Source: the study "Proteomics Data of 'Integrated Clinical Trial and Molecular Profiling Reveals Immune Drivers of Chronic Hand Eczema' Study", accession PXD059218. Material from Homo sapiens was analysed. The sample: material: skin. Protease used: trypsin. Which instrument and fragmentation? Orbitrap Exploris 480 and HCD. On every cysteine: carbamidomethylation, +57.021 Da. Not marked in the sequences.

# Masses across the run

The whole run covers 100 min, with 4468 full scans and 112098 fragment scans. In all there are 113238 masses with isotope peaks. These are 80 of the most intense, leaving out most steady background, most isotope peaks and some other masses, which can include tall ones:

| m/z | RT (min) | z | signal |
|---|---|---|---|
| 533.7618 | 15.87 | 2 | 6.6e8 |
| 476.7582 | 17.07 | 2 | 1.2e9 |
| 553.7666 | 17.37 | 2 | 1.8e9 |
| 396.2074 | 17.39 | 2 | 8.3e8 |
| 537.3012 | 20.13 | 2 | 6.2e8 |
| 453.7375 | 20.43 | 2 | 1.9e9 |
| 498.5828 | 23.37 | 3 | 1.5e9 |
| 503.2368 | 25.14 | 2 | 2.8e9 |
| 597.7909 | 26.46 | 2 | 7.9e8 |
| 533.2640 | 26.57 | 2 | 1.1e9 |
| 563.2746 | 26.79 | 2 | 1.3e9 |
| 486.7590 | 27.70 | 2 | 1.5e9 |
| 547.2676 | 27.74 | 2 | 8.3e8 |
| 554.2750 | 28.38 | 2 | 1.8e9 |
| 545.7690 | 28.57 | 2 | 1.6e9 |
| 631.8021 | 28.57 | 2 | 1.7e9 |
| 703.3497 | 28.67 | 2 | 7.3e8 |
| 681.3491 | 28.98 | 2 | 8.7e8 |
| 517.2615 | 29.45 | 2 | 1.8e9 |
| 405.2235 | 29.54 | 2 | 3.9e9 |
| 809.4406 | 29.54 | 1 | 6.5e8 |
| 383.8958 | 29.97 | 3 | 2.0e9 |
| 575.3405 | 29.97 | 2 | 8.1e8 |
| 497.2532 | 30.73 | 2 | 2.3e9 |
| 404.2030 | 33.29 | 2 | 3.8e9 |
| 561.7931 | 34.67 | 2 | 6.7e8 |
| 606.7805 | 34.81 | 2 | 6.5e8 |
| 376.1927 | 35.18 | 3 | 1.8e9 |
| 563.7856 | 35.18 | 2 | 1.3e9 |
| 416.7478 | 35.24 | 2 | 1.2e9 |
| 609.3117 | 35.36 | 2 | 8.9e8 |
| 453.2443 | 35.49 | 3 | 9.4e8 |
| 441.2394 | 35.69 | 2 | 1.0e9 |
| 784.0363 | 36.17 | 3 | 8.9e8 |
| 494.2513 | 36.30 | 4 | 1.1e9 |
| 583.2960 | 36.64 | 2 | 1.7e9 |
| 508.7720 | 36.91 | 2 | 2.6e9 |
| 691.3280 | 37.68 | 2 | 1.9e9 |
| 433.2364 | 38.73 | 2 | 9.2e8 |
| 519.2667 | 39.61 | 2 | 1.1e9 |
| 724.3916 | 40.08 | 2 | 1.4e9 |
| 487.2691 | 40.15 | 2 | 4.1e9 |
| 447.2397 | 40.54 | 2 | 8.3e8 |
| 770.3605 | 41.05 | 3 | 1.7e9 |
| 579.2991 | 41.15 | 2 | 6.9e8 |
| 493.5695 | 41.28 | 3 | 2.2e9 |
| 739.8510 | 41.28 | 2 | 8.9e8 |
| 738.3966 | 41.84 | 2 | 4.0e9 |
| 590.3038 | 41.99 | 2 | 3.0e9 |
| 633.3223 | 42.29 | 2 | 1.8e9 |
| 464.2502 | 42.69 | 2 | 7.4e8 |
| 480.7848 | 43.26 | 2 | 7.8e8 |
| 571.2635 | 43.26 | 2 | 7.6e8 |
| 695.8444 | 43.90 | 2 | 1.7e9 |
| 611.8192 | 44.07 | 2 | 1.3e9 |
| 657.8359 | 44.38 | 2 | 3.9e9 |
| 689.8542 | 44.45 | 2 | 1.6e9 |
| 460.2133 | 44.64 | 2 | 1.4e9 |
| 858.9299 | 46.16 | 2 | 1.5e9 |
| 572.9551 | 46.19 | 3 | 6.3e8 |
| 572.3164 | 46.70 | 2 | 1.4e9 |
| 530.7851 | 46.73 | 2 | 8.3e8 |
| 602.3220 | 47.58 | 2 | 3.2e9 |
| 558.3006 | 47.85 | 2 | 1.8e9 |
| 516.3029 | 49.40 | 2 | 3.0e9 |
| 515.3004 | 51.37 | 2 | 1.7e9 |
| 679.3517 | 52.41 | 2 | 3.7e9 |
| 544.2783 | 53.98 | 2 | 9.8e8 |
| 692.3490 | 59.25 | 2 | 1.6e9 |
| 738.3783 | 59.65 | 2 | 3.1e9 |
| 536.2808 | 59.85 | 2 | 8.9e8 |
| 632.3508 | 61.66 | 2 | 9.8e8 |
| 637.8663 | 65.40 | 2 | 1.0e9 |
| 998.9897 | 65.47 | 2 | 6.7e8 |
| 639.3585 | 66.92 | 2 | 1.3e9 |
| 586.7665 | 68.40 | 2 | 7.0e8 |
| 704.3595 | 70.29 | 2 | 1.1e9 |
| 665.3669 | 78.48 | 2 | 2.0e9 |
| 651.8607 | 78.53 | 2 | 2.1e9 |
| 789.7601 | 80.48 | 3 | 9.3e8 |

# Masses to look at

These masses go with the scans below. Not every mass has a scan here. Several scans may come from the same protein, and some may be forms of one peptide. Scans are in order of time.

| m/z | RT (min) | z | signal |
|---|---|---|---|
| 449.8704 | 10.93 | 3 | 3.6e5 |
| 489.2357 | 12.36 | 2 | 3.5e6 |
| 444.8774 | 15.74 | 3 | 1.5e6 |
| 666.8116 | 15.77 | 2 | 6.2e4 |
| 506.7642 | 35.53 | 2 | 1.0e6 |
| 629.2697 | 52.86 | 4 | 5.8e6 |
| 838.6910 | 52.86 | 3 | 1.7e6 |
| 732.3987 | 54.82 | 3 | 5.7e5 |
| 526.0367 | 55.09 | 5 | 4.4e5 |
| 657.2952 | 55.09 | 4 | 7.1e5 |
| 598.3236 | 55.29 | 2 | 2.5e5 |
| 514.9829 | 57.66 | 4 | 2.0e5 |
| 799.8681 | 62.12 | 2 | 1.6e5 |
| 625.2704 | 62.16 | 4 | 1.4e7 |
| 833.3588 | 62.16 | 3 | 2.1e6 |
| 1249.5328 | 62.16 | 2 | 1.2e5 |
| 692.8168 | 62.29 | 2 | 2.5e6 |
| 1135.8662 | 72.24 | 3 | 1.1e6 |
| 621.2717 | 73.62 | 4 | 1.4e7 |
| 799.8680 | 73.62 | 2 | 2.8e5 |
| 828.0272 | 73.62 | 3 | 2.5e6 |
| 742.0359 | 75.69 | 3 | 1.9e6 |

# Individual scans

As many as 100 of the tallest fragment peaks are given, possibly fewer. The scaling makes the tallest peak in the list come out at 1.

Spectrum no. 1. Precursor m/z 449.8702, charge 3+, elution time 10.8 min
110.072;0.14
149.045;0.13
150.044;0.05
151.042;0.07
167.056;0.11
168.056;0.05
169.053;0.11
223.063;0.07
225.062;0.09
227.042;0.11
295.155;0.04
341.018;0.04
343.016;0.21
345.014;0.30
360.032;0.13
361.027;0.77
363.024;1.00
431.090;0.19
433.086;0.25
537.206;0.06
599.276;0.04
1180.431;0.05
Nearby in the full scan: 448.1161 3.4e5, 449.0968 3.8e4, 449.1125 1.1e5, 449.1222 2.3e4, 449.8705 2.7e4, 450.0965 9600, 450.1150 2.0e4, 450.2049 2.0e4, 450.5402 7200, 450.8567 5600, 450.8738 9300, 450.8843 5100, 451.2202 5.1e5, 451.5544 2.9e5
Putative peptide: no confident match

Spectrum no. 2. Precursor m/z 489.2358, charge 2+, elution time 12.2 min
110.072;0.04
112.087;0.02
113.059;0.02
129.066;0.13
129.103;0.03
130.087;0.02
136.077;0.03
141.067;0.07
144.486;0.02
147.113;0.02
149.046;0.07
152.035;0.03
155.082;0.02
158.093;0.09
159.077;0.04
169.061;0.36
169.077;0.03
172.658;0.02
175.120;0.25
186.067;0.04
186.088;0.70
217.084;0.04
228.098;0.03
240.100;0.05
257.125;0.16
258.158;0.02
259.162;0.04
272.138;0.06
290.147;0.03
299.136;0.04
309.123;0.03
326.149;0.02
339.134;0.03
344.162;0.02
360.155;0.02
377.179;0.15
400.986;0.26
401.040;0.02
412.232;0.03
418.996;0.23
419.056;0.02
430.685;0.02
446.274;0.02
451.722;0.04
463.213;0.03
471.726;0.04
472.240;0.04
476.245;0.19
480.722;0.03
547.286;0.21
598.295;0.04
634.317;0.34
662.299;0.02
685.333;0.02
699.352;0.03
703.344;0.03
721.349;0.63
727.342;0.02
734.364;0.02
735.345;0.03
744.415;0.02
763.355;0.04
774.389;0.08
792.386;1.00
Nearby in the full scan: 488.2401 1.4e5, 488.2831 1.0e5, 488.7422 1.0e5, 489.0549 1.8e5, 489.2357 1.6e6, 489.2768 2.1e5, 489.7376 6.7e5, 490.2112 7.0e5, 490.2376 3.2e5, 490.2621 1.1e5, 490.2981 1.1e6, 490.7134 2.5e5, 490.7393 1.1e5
Putative peptide: GQASSAVSDR (firm)
Peak identities:
112.087 imm R-NH3
141.067 AS-H2O internal
158.093 a2
159.077 AS internal
169.061 b2-NH3
175.120 y1
186.088 b2
240.100 b3-NH3
257.125 b3
272.138 y2-H2O
290.147 y2
326.149 b4-H2O
360.155 y3-NH3
377.179 y3
451.722 y9-H2O++
476.245 y4
480.722 parent-NH3++
547.286 y5
634.317 y6
703.344 y7-H2O
721.349 y7
792.386 y8

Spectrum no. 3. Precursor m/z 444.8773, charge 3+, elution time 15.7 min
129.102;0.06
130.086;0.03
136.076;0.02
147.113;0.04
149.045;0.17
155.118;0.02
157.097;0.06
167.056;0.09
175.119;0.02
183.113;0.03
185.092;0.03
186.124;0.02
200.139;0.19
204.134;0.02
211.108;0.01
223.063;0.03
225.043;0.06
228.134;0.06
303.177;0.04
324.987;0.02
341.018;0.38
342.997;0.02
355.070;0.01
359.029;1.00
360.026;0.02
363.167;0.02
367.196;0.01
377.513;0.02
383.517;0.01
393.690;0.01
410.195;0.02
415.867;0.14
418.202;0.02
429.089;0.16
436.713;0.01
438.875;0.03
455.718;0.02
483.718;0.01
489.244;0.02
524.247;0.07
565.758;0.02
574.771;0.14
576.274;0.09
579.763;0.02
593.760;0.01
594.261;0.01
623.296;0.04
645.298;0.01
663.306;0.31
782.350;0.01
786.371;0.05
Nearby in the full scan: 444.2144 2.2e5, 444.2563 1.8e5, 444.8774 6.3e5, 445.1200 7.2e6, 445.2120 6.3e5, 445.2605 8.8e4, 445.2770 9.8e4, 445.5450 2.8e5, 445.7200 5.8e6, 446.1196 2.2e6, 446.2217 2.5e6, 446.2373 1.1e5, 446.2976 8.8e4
Putative peptide: SPTHREEEYGK (firm)
Peak identities:
129.102 y1-H2O
130.086 y1-NH3
136.076 imm Y
147.113 y1
157.097 a2
185.092 b2
186.124 y2-H2O
204.134 y2
367.196 y3
383.517 y9+++
410.195 b7-H2O++
415.867 y10+++
438.875 parent-H2O+++
455.718 y7++
483.718 b8++
524.247 y8++
574.771 y9++
593.760 b10++
594.261 b10++ iso1
623.296 y10++

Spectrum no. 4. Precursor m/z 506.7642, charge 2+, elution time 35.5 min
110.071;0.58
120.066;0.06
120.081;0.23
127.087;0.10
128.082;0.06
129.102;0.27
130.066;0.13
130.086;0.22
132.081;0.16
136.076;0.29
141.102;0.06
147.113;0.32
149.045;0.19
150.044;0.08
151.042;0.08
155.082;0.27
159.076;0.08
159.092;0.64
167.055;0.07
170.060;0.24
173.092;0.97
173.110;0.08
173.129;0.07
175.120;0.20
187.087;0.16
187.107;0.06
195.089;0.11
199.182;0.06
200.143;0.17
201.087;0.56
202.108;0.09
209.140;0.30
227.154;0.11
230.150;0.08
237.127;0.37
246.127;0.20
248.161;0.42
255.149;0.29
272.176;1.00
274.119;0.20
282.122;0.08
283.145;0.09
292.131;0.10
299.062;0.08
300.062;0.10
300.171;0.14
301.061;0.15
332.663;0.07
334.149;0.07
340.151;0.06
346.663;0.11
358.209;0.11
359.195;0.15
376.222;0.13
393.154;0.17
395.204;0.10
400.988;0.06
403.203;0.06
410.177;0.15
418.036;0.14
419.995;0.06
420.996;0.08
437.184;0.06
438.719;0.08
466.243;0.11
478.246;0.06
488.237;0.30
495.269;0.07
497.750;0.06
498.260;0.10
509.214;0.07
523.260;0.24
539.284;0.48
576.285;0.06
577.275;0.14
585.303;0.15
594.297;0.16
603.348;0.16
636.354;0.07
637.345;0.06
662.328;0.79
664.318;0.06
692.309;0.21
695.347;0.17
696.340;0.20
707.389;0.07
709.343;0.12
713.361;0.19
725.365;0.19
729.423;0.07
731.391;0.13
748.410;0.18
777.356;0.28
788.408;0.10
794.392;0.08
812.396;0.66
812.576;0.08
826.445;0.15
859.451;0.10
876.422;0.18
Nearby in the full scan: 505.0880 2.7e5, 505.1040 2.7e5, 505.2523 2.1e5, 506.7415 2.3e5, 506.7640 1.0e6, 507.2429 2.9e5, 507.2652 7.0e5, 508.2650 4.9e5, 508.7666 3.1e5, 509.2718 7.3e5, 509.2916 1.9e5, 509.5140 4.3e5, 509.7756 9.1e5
Putative peptide: WIQSGHIAT (firm)
Peak identities:
110.071 imm H
120.066 y1
159.092 imm W
173.092 y2-H2O
272.176 a2
282.122 SGH internal
300.171 b2
346.663 b6-NH3++
395.204 SGHI internal
403.203 b7-NH3++
410.177 QSGH internal
438.719 b8-NH3++
585.303 y6
692.309 b6-NH3
695.347 y7-H2O
696.340 y7-NH3
709.343 b6
713.361 y7
826.445 y8

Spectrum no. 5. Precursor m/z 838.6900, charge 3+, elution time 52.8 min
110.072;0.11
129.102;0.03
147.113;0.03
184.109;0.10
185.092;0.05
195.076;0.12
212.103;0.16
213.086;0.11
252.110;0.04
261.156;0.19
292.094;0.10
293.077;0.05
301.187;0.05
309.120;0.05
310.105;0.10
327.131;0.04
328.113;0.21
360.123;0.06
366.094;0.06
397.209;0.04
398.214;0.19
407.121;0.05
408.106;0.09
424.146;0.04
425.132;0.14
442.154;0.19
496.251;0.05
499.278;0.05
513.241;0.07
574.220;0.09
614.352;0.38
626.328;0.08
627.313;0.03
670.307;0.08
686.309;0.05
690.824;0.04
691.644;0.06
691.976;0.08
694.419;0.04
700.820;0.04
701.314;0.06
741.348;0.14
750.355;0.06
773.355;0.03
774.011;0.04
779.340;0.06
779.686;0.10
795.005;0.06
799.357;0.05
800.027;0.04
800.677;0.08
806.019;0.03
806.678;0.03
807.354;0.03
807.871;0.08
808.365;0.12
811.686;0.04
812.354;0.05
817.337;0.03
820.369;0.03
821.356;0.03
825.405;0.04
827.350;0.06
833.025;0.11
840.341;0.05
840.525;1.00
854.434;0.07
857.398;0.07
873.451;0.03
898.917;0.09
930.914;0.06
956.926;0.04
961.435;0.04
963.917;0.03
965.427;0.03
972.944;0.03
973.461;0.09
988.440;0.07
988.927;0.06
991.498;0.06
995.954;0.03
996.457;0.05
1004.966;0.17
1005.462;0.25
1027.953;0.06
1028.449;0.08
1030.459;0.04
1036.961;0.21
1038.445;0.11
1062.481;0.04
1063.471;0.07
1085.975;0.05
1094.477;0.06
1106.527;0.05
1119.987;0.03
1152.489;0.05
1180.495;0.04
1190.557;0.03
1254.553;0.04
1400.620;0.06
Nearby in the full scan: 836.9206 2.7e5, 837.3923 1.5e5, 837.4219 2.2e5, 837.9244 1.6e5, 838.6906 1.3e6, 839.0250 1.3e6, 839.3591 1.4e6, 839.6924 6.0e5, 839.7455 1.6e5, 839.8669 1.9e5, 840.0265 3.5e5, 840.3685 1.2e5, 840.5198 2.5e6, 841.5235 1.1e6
Putative peptide: NPDDPDM(+15.99)VDVFM(+15.99)DHLDIDHNK (firm)
Peak identities:
110.072 imm H
129.102 y1-H2O
147.113 y1
184.109 a2
195.076 b2-NH3
212.103 b2
261.156 y2
309.120 b3-H2O
310.105 b3-NH3
327.131 b3
328.113 PDD internal
360.123 PDM(+15.99) internal
398.214 y3
424.146 b4-H2O
425.132 b4-NH3
442.154 b4
496.251 y8++
513.241 y4
574.220 PDM(+15.99)VD internal
626.328 y5
700.820 y11++
741.348 y6
750.355 y12++
799.357 y13-NH3++
800.677 y20+++
807.871 y13++
808.365 y13++ iso1
825.405 y14-CH4SO++
833.025 parent-NH3+++
854.434 y7
857.398 y14++
898.917 y15-CH4SO++
930.914 y15++
988.440 y16++
991.498 y8
1004.966 y17-CH4SO++
1005.462 y17-CH4SO++ iso1
1027.953 y17-H2O++
1028.449 y17-NH3++
1036.961 y17++
1085.975 y18-NH3++
1094.477 y18++
1106.527 y9
1400.620 y11

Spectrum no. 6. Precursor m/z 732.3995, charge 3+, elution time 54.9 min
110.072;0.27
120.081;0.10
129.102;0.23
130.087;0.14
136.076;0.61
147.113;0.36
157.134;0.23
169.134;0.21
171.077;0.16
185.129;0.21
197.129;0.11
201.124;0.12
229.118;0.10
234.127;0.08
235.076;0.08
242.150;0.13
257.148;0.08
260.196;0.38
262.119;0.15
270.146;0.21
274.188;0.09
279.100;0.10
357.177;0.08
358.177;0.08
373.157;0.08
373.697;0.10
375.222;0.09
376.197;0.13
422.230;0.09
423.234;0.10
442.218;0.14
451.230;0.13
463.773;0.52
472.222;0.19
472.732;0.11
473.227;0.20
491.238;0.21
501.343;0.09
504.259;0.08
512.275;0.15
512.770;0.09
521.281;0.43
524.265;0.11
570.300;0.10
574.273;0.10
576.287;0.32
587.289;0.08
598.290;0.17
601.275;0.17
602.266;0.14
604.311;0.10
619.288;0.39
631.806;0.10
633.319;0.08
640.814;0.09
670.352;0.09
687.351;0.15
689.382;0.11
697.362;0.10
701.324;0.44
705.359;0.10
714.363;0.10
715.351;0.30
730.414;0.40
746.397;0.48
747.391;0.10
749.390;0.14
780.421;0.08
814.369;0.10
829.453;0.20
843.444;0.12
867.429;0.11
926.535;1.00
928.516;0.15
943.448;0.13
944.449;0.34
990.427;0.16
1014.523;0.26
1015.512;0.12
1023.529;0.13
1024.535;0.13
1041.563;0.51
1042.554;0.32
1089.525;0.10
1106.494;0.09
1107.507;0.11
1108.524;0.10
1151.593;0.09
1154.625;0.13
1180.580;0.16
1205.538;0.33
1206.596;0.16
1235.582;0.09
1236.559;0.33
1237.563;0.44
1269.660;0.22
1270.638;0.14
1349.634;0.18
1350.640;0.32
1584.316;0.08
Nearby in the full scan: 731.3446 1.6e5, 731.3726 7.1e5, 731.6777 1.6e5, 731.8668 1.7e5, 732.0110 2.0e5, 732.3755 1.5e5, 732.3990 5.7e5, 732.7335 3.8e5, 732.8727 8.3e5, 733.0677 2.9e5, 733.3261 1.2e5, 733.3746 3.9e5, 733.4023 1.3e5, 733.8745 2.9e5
Putative peptide: LAQAHPAGPPTLDPVNDLQLK (firm)
Peak identities:
110.072 imm H
129.102 y1-H2O
130.087 y1-NH3
147.113 y1
157.134 a2
185.129 b2
260.196 y2
357.177 DLQ internal
373.697 b8++
422.230 b9++
463.773 y8++
501.343 y4
504.259 b5-NH3
512.275 b11-H2O++
512.770 b11-NH3++
521.281 b5
689.382 b7
730.414 y6
746.397 b8
780.421 y15-H2O++
829.453 y16-NH3++
843.444 b9
926.535 y8
1023.529 b11-H2O
1024.535 b11-NH3
1041.563 b11
1154.625 b12
1269.660 b13

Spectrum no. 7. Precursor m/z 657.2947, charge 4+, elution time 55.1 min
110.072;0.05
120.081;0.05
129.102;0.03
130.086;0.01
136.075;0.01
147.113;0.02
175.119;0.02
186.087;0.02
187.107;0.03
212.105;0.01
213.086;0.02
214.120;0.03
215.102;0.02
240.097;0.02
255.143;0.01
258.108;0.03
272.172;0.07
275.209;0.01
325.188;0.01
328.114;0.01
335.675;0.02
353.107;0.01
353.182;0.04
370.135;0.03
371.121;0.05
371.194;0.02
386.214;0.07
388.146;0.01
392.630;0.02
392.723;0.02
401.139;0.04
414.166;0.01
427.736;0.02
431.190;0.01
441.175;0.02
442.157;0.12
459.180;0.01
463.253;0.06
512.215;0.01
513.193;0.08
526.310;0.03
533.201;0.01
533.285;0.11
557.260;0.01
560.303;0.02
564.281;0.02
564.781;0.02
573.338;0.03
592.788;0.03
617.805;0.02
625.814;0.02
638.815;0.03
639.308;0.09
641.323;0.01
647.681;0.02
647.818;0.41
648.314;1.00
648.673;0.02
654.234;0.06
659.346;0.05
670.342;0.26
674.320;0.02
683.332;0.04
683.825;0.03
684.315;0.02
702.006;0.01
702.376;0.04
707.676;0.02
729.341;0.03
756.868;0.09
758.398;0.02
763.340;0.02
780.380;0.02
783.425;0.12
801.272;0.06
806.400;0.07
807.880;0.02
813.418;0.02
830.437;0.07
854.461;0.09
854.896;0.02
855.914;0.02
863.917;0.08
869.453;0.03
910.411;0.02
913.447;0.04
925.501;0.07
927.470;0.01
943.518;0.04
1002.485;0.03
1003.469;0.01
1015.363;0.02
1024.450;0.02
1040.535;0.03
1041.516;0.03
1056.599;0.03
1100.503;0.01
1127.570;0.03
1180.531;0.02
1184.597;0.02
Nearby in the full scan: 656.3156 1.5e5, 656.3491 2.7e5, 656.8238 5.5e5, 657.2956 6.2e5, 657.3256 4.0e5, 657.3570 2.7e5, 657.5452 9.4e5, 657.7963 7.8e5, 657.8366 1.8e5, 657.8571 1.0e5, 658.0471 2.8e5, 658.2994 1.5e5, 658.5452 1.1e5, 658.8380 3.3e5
Compared with scan 5, the neutral mass is about 112.10 Da heavier. The peaks in common include that scan's b2, b4 and y1. Shifted by that mass, divided by the ion's charge: scan 5's y11++ to 756.868 (y12++ here), y12++ to 806.400 (y13++ here), y13++ to 863.917 (y14++ here), y14++ to 913.447 (y15++ here).
Putative peptide: NPDDPDM(+15.99)VDVFMDHLDIDHNKK (firm)
Peak identities:
110.072 imm H
120.081 imm F
129.102 y1-H2O
130.086 y1-NH3
147.113 y1
212.105 b2
255.143 y4-NH3++
275.209 y2
442.157 b4
526.310 y4
560.303 y9++
617.805 y10++
654.234 b6
674.320 y11-H2O++
683.332 y11++
756.868 y12++
801.272 b7
806.400 y13++
854.896 y14-H2O++
863.917 y14++
869.453 y7
913.447 y15++
1015.363 b9

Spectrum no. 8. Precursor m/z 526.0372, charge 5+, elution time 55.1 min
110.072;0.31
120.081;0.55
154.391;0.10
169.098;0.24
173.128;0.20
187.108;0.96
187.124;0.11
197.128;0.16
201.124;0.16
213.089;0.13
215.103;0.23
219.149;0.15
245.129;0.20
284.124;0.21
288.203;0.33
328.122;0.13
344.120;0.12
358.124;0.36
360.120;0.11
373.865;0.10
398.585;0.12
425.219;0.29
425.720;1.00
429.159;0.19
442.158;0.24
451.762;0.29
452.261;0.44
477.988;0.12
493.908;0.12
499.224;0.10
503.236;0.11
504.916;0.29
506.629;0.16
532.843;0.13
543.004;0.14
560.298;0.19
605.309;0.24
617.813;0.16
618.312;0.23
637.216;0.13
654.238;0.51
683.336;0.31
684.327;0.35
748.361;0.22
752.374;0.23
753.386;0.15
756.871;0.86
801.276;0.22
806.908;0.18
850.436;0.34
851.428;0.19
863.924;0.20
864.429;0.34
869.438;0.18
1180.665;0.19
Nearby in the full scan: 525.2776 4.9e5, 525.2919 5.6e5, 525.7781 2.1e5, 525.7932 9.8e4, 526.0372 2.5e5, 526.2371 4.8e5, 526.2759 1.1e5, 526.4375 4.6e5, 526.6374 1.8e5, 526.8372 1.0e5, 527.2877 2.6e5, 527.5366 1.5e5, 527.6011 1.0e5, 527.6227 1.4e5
The same neutral mass as scan 7, in a different charge state and at about the same time. Shared peaks include that scan's b4, b6, b7, y9++, y10++, y11++, y12++ and y14++.
Putative peptide: NPDDPDM(+15.99)VDVFMDHLDIDHNKK (good)
Peak identities:
110.072 imm H
120.081 imm F
373.865 y9+++
442.158 b4
504.916 y12+++
560.298 y9++
617.813 y10++
618.312 y10++ iso1
637.216 b6-NH3
654.238 b6
683.336 y11++
748.361 y12-NH3++
756.871 y12++
801.276 b7
863.924 y14++
864.429 y14++ iso1

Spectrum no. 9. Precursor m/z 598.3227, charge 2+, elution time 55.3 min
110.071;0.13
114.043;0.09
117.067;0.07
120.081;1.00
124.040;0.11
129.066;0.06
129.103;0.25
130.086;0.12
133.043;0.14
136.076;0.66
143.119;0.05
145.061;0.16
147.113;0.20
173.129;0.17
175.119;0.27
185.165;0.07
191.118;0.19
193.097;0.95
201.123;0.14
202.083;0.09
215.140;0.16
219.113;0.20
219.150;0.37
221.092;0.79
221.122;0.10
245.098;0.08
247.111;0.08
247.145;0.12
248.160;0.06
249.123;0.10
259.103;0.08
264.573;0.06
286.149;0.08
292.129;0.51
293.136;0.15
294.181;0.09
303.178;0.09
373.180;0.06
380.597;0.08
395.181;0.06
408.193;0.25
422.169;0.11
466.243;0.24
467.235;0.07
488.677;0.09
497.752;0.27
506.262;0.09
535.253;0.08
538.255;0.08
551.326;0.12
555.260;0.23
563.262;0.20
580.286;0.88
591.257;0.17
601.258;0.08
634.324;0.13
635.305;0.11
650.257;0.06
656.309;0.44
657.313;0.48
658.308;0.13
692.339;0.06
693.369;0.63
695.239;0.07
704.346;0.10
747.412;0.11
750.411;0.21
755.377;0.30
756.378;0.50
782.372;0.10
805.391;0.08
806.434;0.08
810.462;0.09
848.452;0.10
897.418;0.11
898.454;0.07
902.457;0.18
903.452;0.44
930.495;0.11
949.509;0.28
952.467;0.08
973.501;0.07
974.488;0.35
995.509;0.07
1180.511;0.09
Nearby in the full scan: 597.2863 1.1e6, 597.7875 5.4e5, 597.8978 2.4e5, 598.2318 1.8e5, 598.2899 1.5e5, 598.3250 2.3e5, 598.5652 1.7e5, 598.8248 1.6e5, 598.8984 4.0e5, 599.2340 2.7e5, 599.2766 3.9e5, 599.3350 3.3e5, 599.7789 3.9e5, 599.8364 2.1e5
Putative peptide: VFTTLVLCDK (good)
Peak identities:
120.081 imm F
129.103 y1-H2O
130.086 y1-NH3
133.043 imm C(cam)
147.113 y1
219.150 a2
247.145 b2
422.169 y3
466.243 y8-H2O++
535.253 y4
634.324 y5
747.412 y6
848.452 y7
949.509 y8

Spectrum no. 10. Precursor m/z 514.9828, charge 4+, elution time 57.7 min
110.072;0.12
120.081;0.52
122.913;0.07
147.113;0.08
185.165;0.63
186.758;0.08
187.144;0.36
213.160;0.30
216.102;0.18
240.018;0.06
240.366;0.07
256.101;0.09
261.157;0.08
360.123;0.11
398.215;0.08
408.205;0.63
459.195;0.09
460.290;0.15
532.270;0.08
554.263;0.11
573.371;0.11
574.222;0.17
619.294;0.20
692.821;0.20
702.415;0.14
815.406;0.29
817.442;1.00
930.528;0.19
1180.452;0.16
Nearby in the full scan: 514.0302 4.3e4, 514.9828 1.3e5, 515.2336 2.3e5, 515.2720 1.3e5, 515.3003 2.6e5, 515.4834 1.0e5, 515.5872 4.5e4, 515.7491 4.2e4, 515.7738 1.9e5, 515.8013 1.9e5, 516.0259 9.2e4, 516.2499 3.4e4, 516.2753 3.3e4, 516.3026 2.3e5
Against scan 5, this peptide measures about 457.15 Da lighter. Recurring here: that scan's y1, y2 and y3.
Putative peptide: PDM(+15.99)VDVFMDHLDIDHNK (fair); else P(+15.99)DMVDVFMDHLDIDHNK (speculative)
Peak identities for the leading candidate:
110.072 imm H
120.081 imm F
147.113 y1
261.157 y2
360.123 b3
398.215 y3
459.195 b4
574.222 b5
619.294 y10++
692.821 y11++

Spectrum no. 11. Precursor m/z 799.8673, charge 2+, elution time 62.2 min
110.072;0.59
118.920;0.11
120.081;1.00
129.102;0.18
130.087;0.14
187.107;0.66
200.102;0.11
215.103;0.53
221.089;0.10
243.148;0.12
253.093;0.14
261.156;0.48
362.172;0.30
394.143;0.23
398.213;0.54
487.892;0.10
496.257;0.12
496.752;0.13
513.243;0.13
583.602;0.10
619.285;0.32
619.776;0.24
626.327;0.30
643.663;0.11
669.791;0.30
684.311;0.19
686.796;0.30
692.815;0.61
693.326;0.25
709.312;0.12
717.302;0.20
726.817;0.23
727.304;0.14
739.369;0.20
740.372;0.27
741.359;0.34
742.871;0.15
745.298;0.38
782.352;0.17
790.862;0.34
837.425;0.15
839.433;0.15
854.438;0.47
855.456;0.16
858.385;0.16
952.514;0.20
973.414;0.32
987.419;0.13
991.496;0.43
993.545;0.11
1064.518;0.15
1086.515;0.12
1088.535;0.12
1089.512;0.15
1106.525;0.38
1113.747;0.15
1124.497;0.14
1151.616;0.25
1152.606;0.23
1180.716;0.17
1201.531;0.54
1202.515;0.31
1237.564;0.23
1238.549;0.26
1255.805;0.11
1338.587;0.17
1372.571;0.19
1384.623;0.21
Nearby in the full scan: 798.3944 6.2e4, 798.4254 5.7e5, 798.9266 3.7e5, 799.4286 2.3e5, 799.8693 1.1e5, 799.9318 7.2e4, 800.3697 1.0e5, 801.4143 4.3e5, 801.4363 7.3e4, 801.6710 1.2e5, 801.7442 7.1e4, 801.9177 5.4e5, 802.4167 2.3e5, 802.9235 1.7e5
Compared with scan 5, this peptide measures about 915.33 Da lighter. Shared peaks include that scan's y3, y4, y5, y6, y7, y8, y8++ and y9.
Putative peptide: DVFMDHLDIDHNK (firm)
Peak identities:
110.072 imm H
120.081 imm F
129.102 y1-H2O
130.087 y1-NH3
187.107 a2
215.103 b2
243.148 y2-H2O
253.093 DH internal
261.156 y2
362.172 b3
394.143 FMD internal
398.213 y3
496.257 y8++
513.243 y4
619.285 y10++
626.327 y5
669.791 b11++
684.311 y11-NH3++
692.815 y11++
717.302 a6
726.817 b12++
741.359 y6
745.298 b6
790.862 parent-H2O++
854.438 y7
858.385 b7
973.414 b8
991.496 y8
1106.525 y9
1201.531 b10
1237.564 y10
1338.587 b11
1384.623 y11

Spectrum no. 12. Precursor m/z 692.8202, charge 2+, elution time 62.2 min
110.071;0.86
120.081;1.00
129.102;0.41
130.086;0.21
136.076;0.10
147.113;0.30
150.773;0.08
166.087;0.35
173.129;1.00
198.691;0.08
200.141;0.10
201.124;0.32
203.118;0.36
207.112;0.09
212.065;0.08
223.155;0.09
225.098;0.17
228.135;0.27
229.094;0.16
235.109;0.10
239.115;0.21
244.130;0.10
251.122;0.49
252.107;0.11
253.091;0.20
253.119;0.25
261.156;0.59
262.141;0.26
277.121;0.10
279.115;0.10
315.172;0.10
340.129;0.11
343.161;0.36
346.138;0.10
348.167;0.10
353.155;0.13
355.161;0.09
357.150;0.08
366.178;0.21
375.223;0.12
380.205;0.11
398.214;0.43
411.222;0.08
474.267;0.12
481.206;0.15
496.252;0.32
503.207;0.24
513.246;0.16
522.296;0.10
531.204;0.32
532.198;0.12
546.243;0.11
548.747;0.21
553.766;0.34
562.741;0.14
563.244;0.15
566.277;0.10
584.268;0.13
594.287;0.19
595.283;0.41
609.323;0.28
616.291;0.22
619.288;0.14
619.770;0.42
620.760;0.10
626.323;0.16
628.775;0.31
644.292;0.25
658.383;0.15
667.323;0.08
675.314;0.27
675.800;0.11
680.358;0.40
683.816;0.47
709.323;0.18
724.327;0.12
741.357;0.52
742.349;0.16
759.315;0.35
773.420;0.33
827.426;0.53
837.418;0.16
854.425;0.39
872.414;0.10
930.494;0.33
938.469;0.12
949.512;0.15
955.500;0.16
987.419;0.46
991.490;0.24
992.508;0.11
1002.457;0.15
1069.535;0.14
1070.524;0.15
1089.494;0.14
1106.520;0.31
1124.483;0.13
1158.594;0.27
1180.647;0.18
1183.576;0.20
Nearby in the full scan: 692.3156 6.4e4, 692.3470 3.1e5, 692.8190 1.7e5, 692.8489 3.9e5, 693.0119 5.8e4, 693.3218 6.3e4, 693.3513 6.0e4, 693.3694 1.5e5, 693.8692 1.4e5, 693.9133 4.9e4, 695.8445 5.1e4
Relative to scan 11, the neutral mass is about 214.09 Da lighter. The peaks in common include scan 11's y4, y5, y6, y7, y8, y8++, y9 and y10++. Moved by the same mass: that scan's b6 to 531.204 (b4 here), b7 to 644.292 (b5 here), b8 to 759.315 (b6 here), b10 to 987.419 (b8 here), b11 to 1124.483 (b9 here).
Putative peptide: FMDHLDIDHNK (firm)
Peak identities:
110.071 imm H
120.081 imm F
129.102 y1-H2O
130.086 y1-NH3
147.113 y1
244.130 y2-NH3
251.122 a2
252.107 HN internal
261.156 y2
279.115 b2
366.178 DHL internal
380.205 y3-H2O
398.214 y3
481.206 DHLD internal
496.252 y8++
503.207 a4
513.246 y4
531.204 b4
553.766 y9++
562.741 b9++
563.244 b9++ iso1
616.291 a5
619.288 y10++
619.770 b10++
626.323 y5
644.292 b5
683.816 parent-H2O++
724.327 y6-NH3
741.357 y6
759.315 b6
837.418 y7-NH3
854.425 y7
872.414 b7
987.419 b8
991.490 y8
1089.494 y9-NH3
1106.520 y9
1124.483 b9

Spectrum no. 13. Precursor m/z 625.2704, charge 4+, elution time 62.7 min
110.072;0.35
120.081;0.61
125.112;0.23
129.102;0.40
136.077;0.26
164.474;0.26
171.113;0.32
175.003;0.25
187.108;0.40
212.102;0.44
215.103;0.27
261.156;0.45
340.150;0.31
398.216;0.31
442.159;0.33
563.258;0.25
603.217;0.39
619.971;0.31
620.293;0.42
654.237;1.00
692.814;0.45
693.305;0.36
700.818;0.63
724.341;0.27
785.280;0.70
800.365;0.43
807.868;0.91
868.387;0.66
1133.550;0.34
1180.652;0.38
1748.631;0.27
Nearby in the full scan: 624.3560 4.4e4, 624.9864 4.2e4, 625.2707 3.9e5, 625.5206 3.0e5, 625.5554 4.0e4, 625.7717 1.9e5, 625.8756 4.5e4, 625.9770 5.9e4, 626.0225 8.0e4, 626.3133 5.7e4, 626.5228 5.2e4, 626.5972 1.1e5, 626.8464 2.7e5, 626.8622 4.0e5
Against scan 5, the neutral mass is about 16.00 Da lighter. Shared peaks include scan 5's b2, b4, y2, y3, y11++ and y13++.
Putative peptide: NPDDPDMVDVFM(+15.99)DHLDIDHNK (good)
Peak identities:
110.072 imm H
120.081 imm F
129.102 y1-H2O
187.108 VD-CO internal
212.102 b2
215.103 VD internal
261.156 y2
398.216 y3
442.159 b4
654.237 b6
700.818 y11++
785.280 b7
807.868 y13++

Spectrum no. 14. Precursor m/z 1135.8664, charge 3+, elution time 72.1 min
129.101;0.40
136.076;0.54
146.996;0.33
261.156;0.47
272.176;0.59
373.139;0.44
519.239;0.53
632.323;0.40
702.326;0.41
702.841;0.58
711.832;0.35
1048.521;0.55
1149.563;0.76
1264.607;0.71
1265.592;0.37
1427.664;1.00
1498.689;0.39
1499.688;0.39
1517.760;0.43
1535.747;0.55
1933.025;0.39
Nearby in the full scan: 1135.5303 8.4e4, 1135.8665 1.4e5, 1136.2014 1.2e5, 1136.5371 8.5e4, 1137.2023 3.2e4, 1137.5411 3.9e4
Putative peptide: WIQSGHIATYYTIQDEAYDTTDSLLEENK selected as M+1 (good)
Peak identities:
129.101 y1-H2O
136.076 imm Y
261.156 y2
272.176 a2
519.239 y4
632.323 y5
702.841 b12-NH3++
1048.521 y9
1149.563 y10
1264.607 y11
1427.664 y12
1498.689 y13
1499.688 b26-NH3++
1517.760 b13-NH3

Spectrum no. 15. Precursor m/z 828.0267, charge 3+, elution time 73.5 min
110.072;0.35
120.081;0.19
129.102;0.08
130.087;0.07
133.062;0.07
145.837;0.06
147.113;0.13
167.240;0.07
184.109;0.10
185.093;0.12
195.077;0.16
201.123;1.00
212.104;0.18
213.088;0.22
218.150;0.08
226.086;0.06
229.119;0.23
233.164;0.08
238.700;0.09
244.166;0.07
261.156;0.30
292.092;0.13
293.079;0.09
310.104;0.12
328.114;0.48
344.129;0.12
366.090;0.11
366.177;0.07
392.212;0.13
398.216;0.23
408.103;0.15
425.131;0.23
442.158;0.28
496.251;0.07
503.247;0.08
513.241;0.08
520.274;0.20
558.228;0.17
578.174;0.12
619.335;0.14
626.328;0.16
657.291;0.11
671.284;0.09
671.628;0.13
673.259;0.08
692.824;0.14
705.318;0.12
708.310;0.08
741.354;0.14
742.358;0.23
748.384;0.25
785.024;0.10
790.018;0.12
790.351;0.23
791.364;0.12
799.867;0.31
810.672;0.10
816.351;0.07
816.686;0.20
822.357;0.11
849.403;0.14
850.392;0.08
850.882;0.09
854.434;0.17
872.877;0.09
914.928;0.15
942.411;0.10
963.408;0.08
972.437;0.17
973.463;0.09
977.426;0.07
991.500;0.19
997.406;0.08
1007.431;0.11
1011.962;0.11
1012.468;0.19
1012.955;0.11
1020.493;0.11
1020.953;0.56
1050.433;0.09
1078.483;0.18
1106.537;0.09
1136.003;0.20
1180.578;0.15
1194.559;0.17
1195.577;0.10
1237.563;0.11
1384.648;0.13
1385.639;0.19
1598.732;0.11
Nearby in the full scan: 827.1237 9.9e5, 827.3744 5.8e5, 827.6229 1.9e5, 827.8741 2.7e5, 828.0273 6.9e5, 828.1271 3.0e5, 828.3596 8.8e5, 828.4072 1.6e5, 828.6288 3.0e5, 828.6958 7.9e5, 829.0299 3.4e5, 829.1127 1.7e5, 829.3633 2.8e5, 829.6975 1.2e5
Relative to scan 13, the neutral mass is about 15.99 Da lighter. The peaks in common include that scan's b2, b4, y2 and y3. Shifted by that mass, divided by the ion's charge: that scan's y11++ to 692.824, y13++ to 799.867.
Putative peptide: NPDDPDMVDVFMDHLDIDHNK (firm)
Peak identities:
110.072 imm H
120.081 imm F
129.102 y1-H2O
130.087 y1-NH3
147.113 y1
184.109 a2
185.093 PD-CO internal
195.077 b2-NH3
201.123 LD-CO internal
212.104 b2
213.088 PD internal
229.119 LD internal
261.156 y2
310.104 b3-NH3
328.114 PDD internal
344.129 PDM internal
366.177 DHL internal
398.216 y3
425.131 b4-NH3
442.158 b4
496.251 y8++
513.241 y4
558.228 PDMVD internal
626.328 y5
657.291 PDMVDV internal
692.824 y11++
741.354 y6
742.358 y12++
790.018 y20+++
790.351 y20+++ iso1
791.364 y13-NH3++
799.867 y13++
822.357 parent-NH3+++
849.403 y14++
854.434 y7
914.928 y15++
972.437 y16++
991.500 y8
1011.962 y17-H2O++
1012.468 y17-NH3++
1020.953 y17++
1078.483 y18++
1106.537 y9
1136.003 y19++
1237.563 y10
1384.648 y11
1598.732 y13

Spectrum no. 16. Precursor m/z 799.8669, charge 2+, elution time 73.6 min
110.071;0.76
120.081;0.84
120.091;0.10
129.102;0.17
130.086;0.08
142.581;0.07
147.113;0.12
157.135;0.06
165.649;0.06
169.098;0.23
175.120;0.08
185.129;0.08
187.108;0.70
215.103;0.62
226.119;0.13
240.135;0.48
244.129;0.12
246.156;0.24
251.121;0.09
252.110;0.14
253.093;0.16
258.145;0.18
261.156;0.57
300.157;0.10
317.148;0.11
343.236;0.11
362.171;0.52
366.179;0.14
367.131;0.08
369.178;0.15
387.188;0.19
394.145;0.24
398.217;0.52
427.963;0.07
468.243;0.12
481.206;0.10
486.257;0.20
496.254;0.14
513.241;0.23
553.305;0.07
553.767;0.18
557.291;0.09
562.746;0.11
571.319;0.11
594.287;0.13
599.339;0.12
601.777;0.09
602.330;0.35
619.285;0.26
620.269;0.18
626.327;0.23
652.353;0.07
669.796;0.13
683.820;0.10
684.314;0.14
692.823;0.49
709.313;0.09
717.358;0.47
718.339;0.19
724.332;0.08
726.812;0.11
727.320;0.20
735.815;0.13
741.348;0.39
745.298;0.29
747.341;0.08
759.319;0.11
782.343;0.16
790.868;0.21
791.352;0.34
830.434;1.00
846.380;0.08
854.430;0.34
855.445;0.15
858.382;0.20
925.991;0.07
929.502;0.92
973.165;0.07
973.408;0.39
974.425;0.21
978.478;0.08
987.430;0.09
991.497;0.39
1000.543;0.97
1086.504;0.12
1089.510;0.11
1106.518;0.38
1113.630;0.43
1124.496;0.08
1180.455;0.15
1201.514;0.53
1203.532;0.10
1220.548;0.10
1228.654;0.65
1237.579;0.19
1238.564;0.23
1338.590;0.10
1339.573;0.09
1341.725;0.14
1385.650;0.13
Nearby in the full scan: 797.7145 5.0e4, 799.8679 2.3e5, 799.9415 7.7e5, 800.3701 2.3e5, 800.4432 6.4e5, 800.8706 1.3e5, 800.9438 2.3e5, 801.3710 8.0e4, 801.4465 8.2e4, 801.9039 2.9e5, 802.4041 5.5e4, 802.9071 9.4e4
The same precursor as scan 11, but 11 min later. Shared peaks include scan 11's y6, y7, y8, y8++, y9, y10, y10++ and y11++.
Putative peptide: DVFMDHLDIDHNK (firm)
Peak identities:
110.071 imm H
120.081 imm F
129.102 y1-H2O
130.086 y1-NH3
147.113 y1
187.108 a2
215.103 b2
244.129 y2-NH3
252.110 HN internal
253.093 DH internal
261.156 y2
362.171 b3
366.179 DHL internal
394.145 FMD internal
398.217 y3
481.206 DHLD internal
496.254 y8++
513.241 y4
553.767 y9++
619.285 y10++
626.327 y5
669.796 b11++
683.820 y11-H2O++
684.314 y11-NH3++
692.823 y11++
724.332 y6-NH3
726.812 b12++
741.348 y6
745.298 b6
790.868 parent-H2O++
791.352 parent-NH3++
854.430 y7
858.382 b7
973.408 b8
991.497 y8
1086.504 b9
1089.510 y9-NH3
1106.518 y9
1201.514 b10
1220.548 y10-NH3
1237.579 y10
1338.590 b11

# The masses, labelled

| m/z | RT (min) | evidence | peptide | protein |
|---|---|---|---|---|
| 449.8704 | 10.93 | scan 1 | no label | - |
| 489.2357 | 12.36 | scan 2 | GQASSAVSDR | FLG |
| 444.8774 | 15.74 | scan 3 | SPTHREEEYGK | FLG |
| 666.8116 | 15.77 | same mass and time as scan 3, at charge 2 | SPTHREEEYGK | FLG |
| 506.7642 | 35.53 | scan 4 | WIQSGHIAT | FLG |
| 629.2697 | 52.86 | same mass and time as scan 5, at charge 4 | NPDDPDM(+15.99)VDVFM(+15.99)DHLDIDHNK | FLG |
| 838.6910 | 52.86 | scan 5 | NPDDPDM(+15.99)VDVFM(+15.99)DHLDIDHNK | FLG |
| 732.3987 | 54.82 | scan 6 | LAQAHPAGPPTLDPVNDLQLK | SKIC2 |
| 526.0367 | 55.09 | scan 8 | NPDDPDM(+15.99)VDVFMDHLDIDHNKK | FLG |
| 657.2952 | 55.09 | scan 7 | NPDDPDM(+15.99)VDVFMDHLDIDHNKK | FLG |
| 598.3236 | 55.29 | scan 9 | VFTTLVLCDK | SKIC2 |
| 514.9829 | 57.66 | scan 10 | PDM(+15.99)VDVFMDHLDIDHNK (site uncertain) | FLG |
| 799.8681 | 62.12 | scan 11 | DVFMDHLDIDHNK | FLG |
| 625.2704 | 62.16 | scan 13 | NPDDPDMVDVFM(+15.99)DHLDIDHNK | FLG |
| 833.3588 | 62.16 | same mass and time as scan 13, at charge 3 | NPDDPDMVDVFM(+15.99)DHLDIDHNK | FLG |
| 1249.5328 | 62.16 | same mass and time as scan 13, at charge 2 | NPDDPDMVDVFM(+15.99)DHLDIDHNK | FLG |
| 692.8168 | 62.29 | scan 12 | FMDHLDIDHNK | FLG |
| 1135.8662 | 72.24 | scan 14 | WIQSGHIATYYTIQDEAYDTTDSLLEENK selected as M+1 | FLG |
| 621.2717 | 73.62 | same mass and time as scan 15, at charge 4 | NPDDPDMVDVFMDHLDIDHNK | FLG |
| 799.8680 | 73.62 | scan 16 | DVFMDHLDIDHNK | FLG |
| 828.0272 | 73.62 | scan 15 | NPDDPDMVDVFMDHLDIDHNK | FLG |
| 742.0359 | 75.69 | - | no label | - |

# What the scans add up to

- Scans 2, 3, 4, 5, 7, 8, 10, 11, 12, 13, 14, 15 and 16: 9 peptides of Filaggrin (FLG, P20930). These scans cover residues 47-68, 165-175, 227-255 and 403-412 of its 4061 residues.
- Scans 6 and 9: 2 peptides of Superkiller complex protein 2 (SKIC2, Q15477). These scans cover residues 870-879 and 971-991 of its 1246 residues.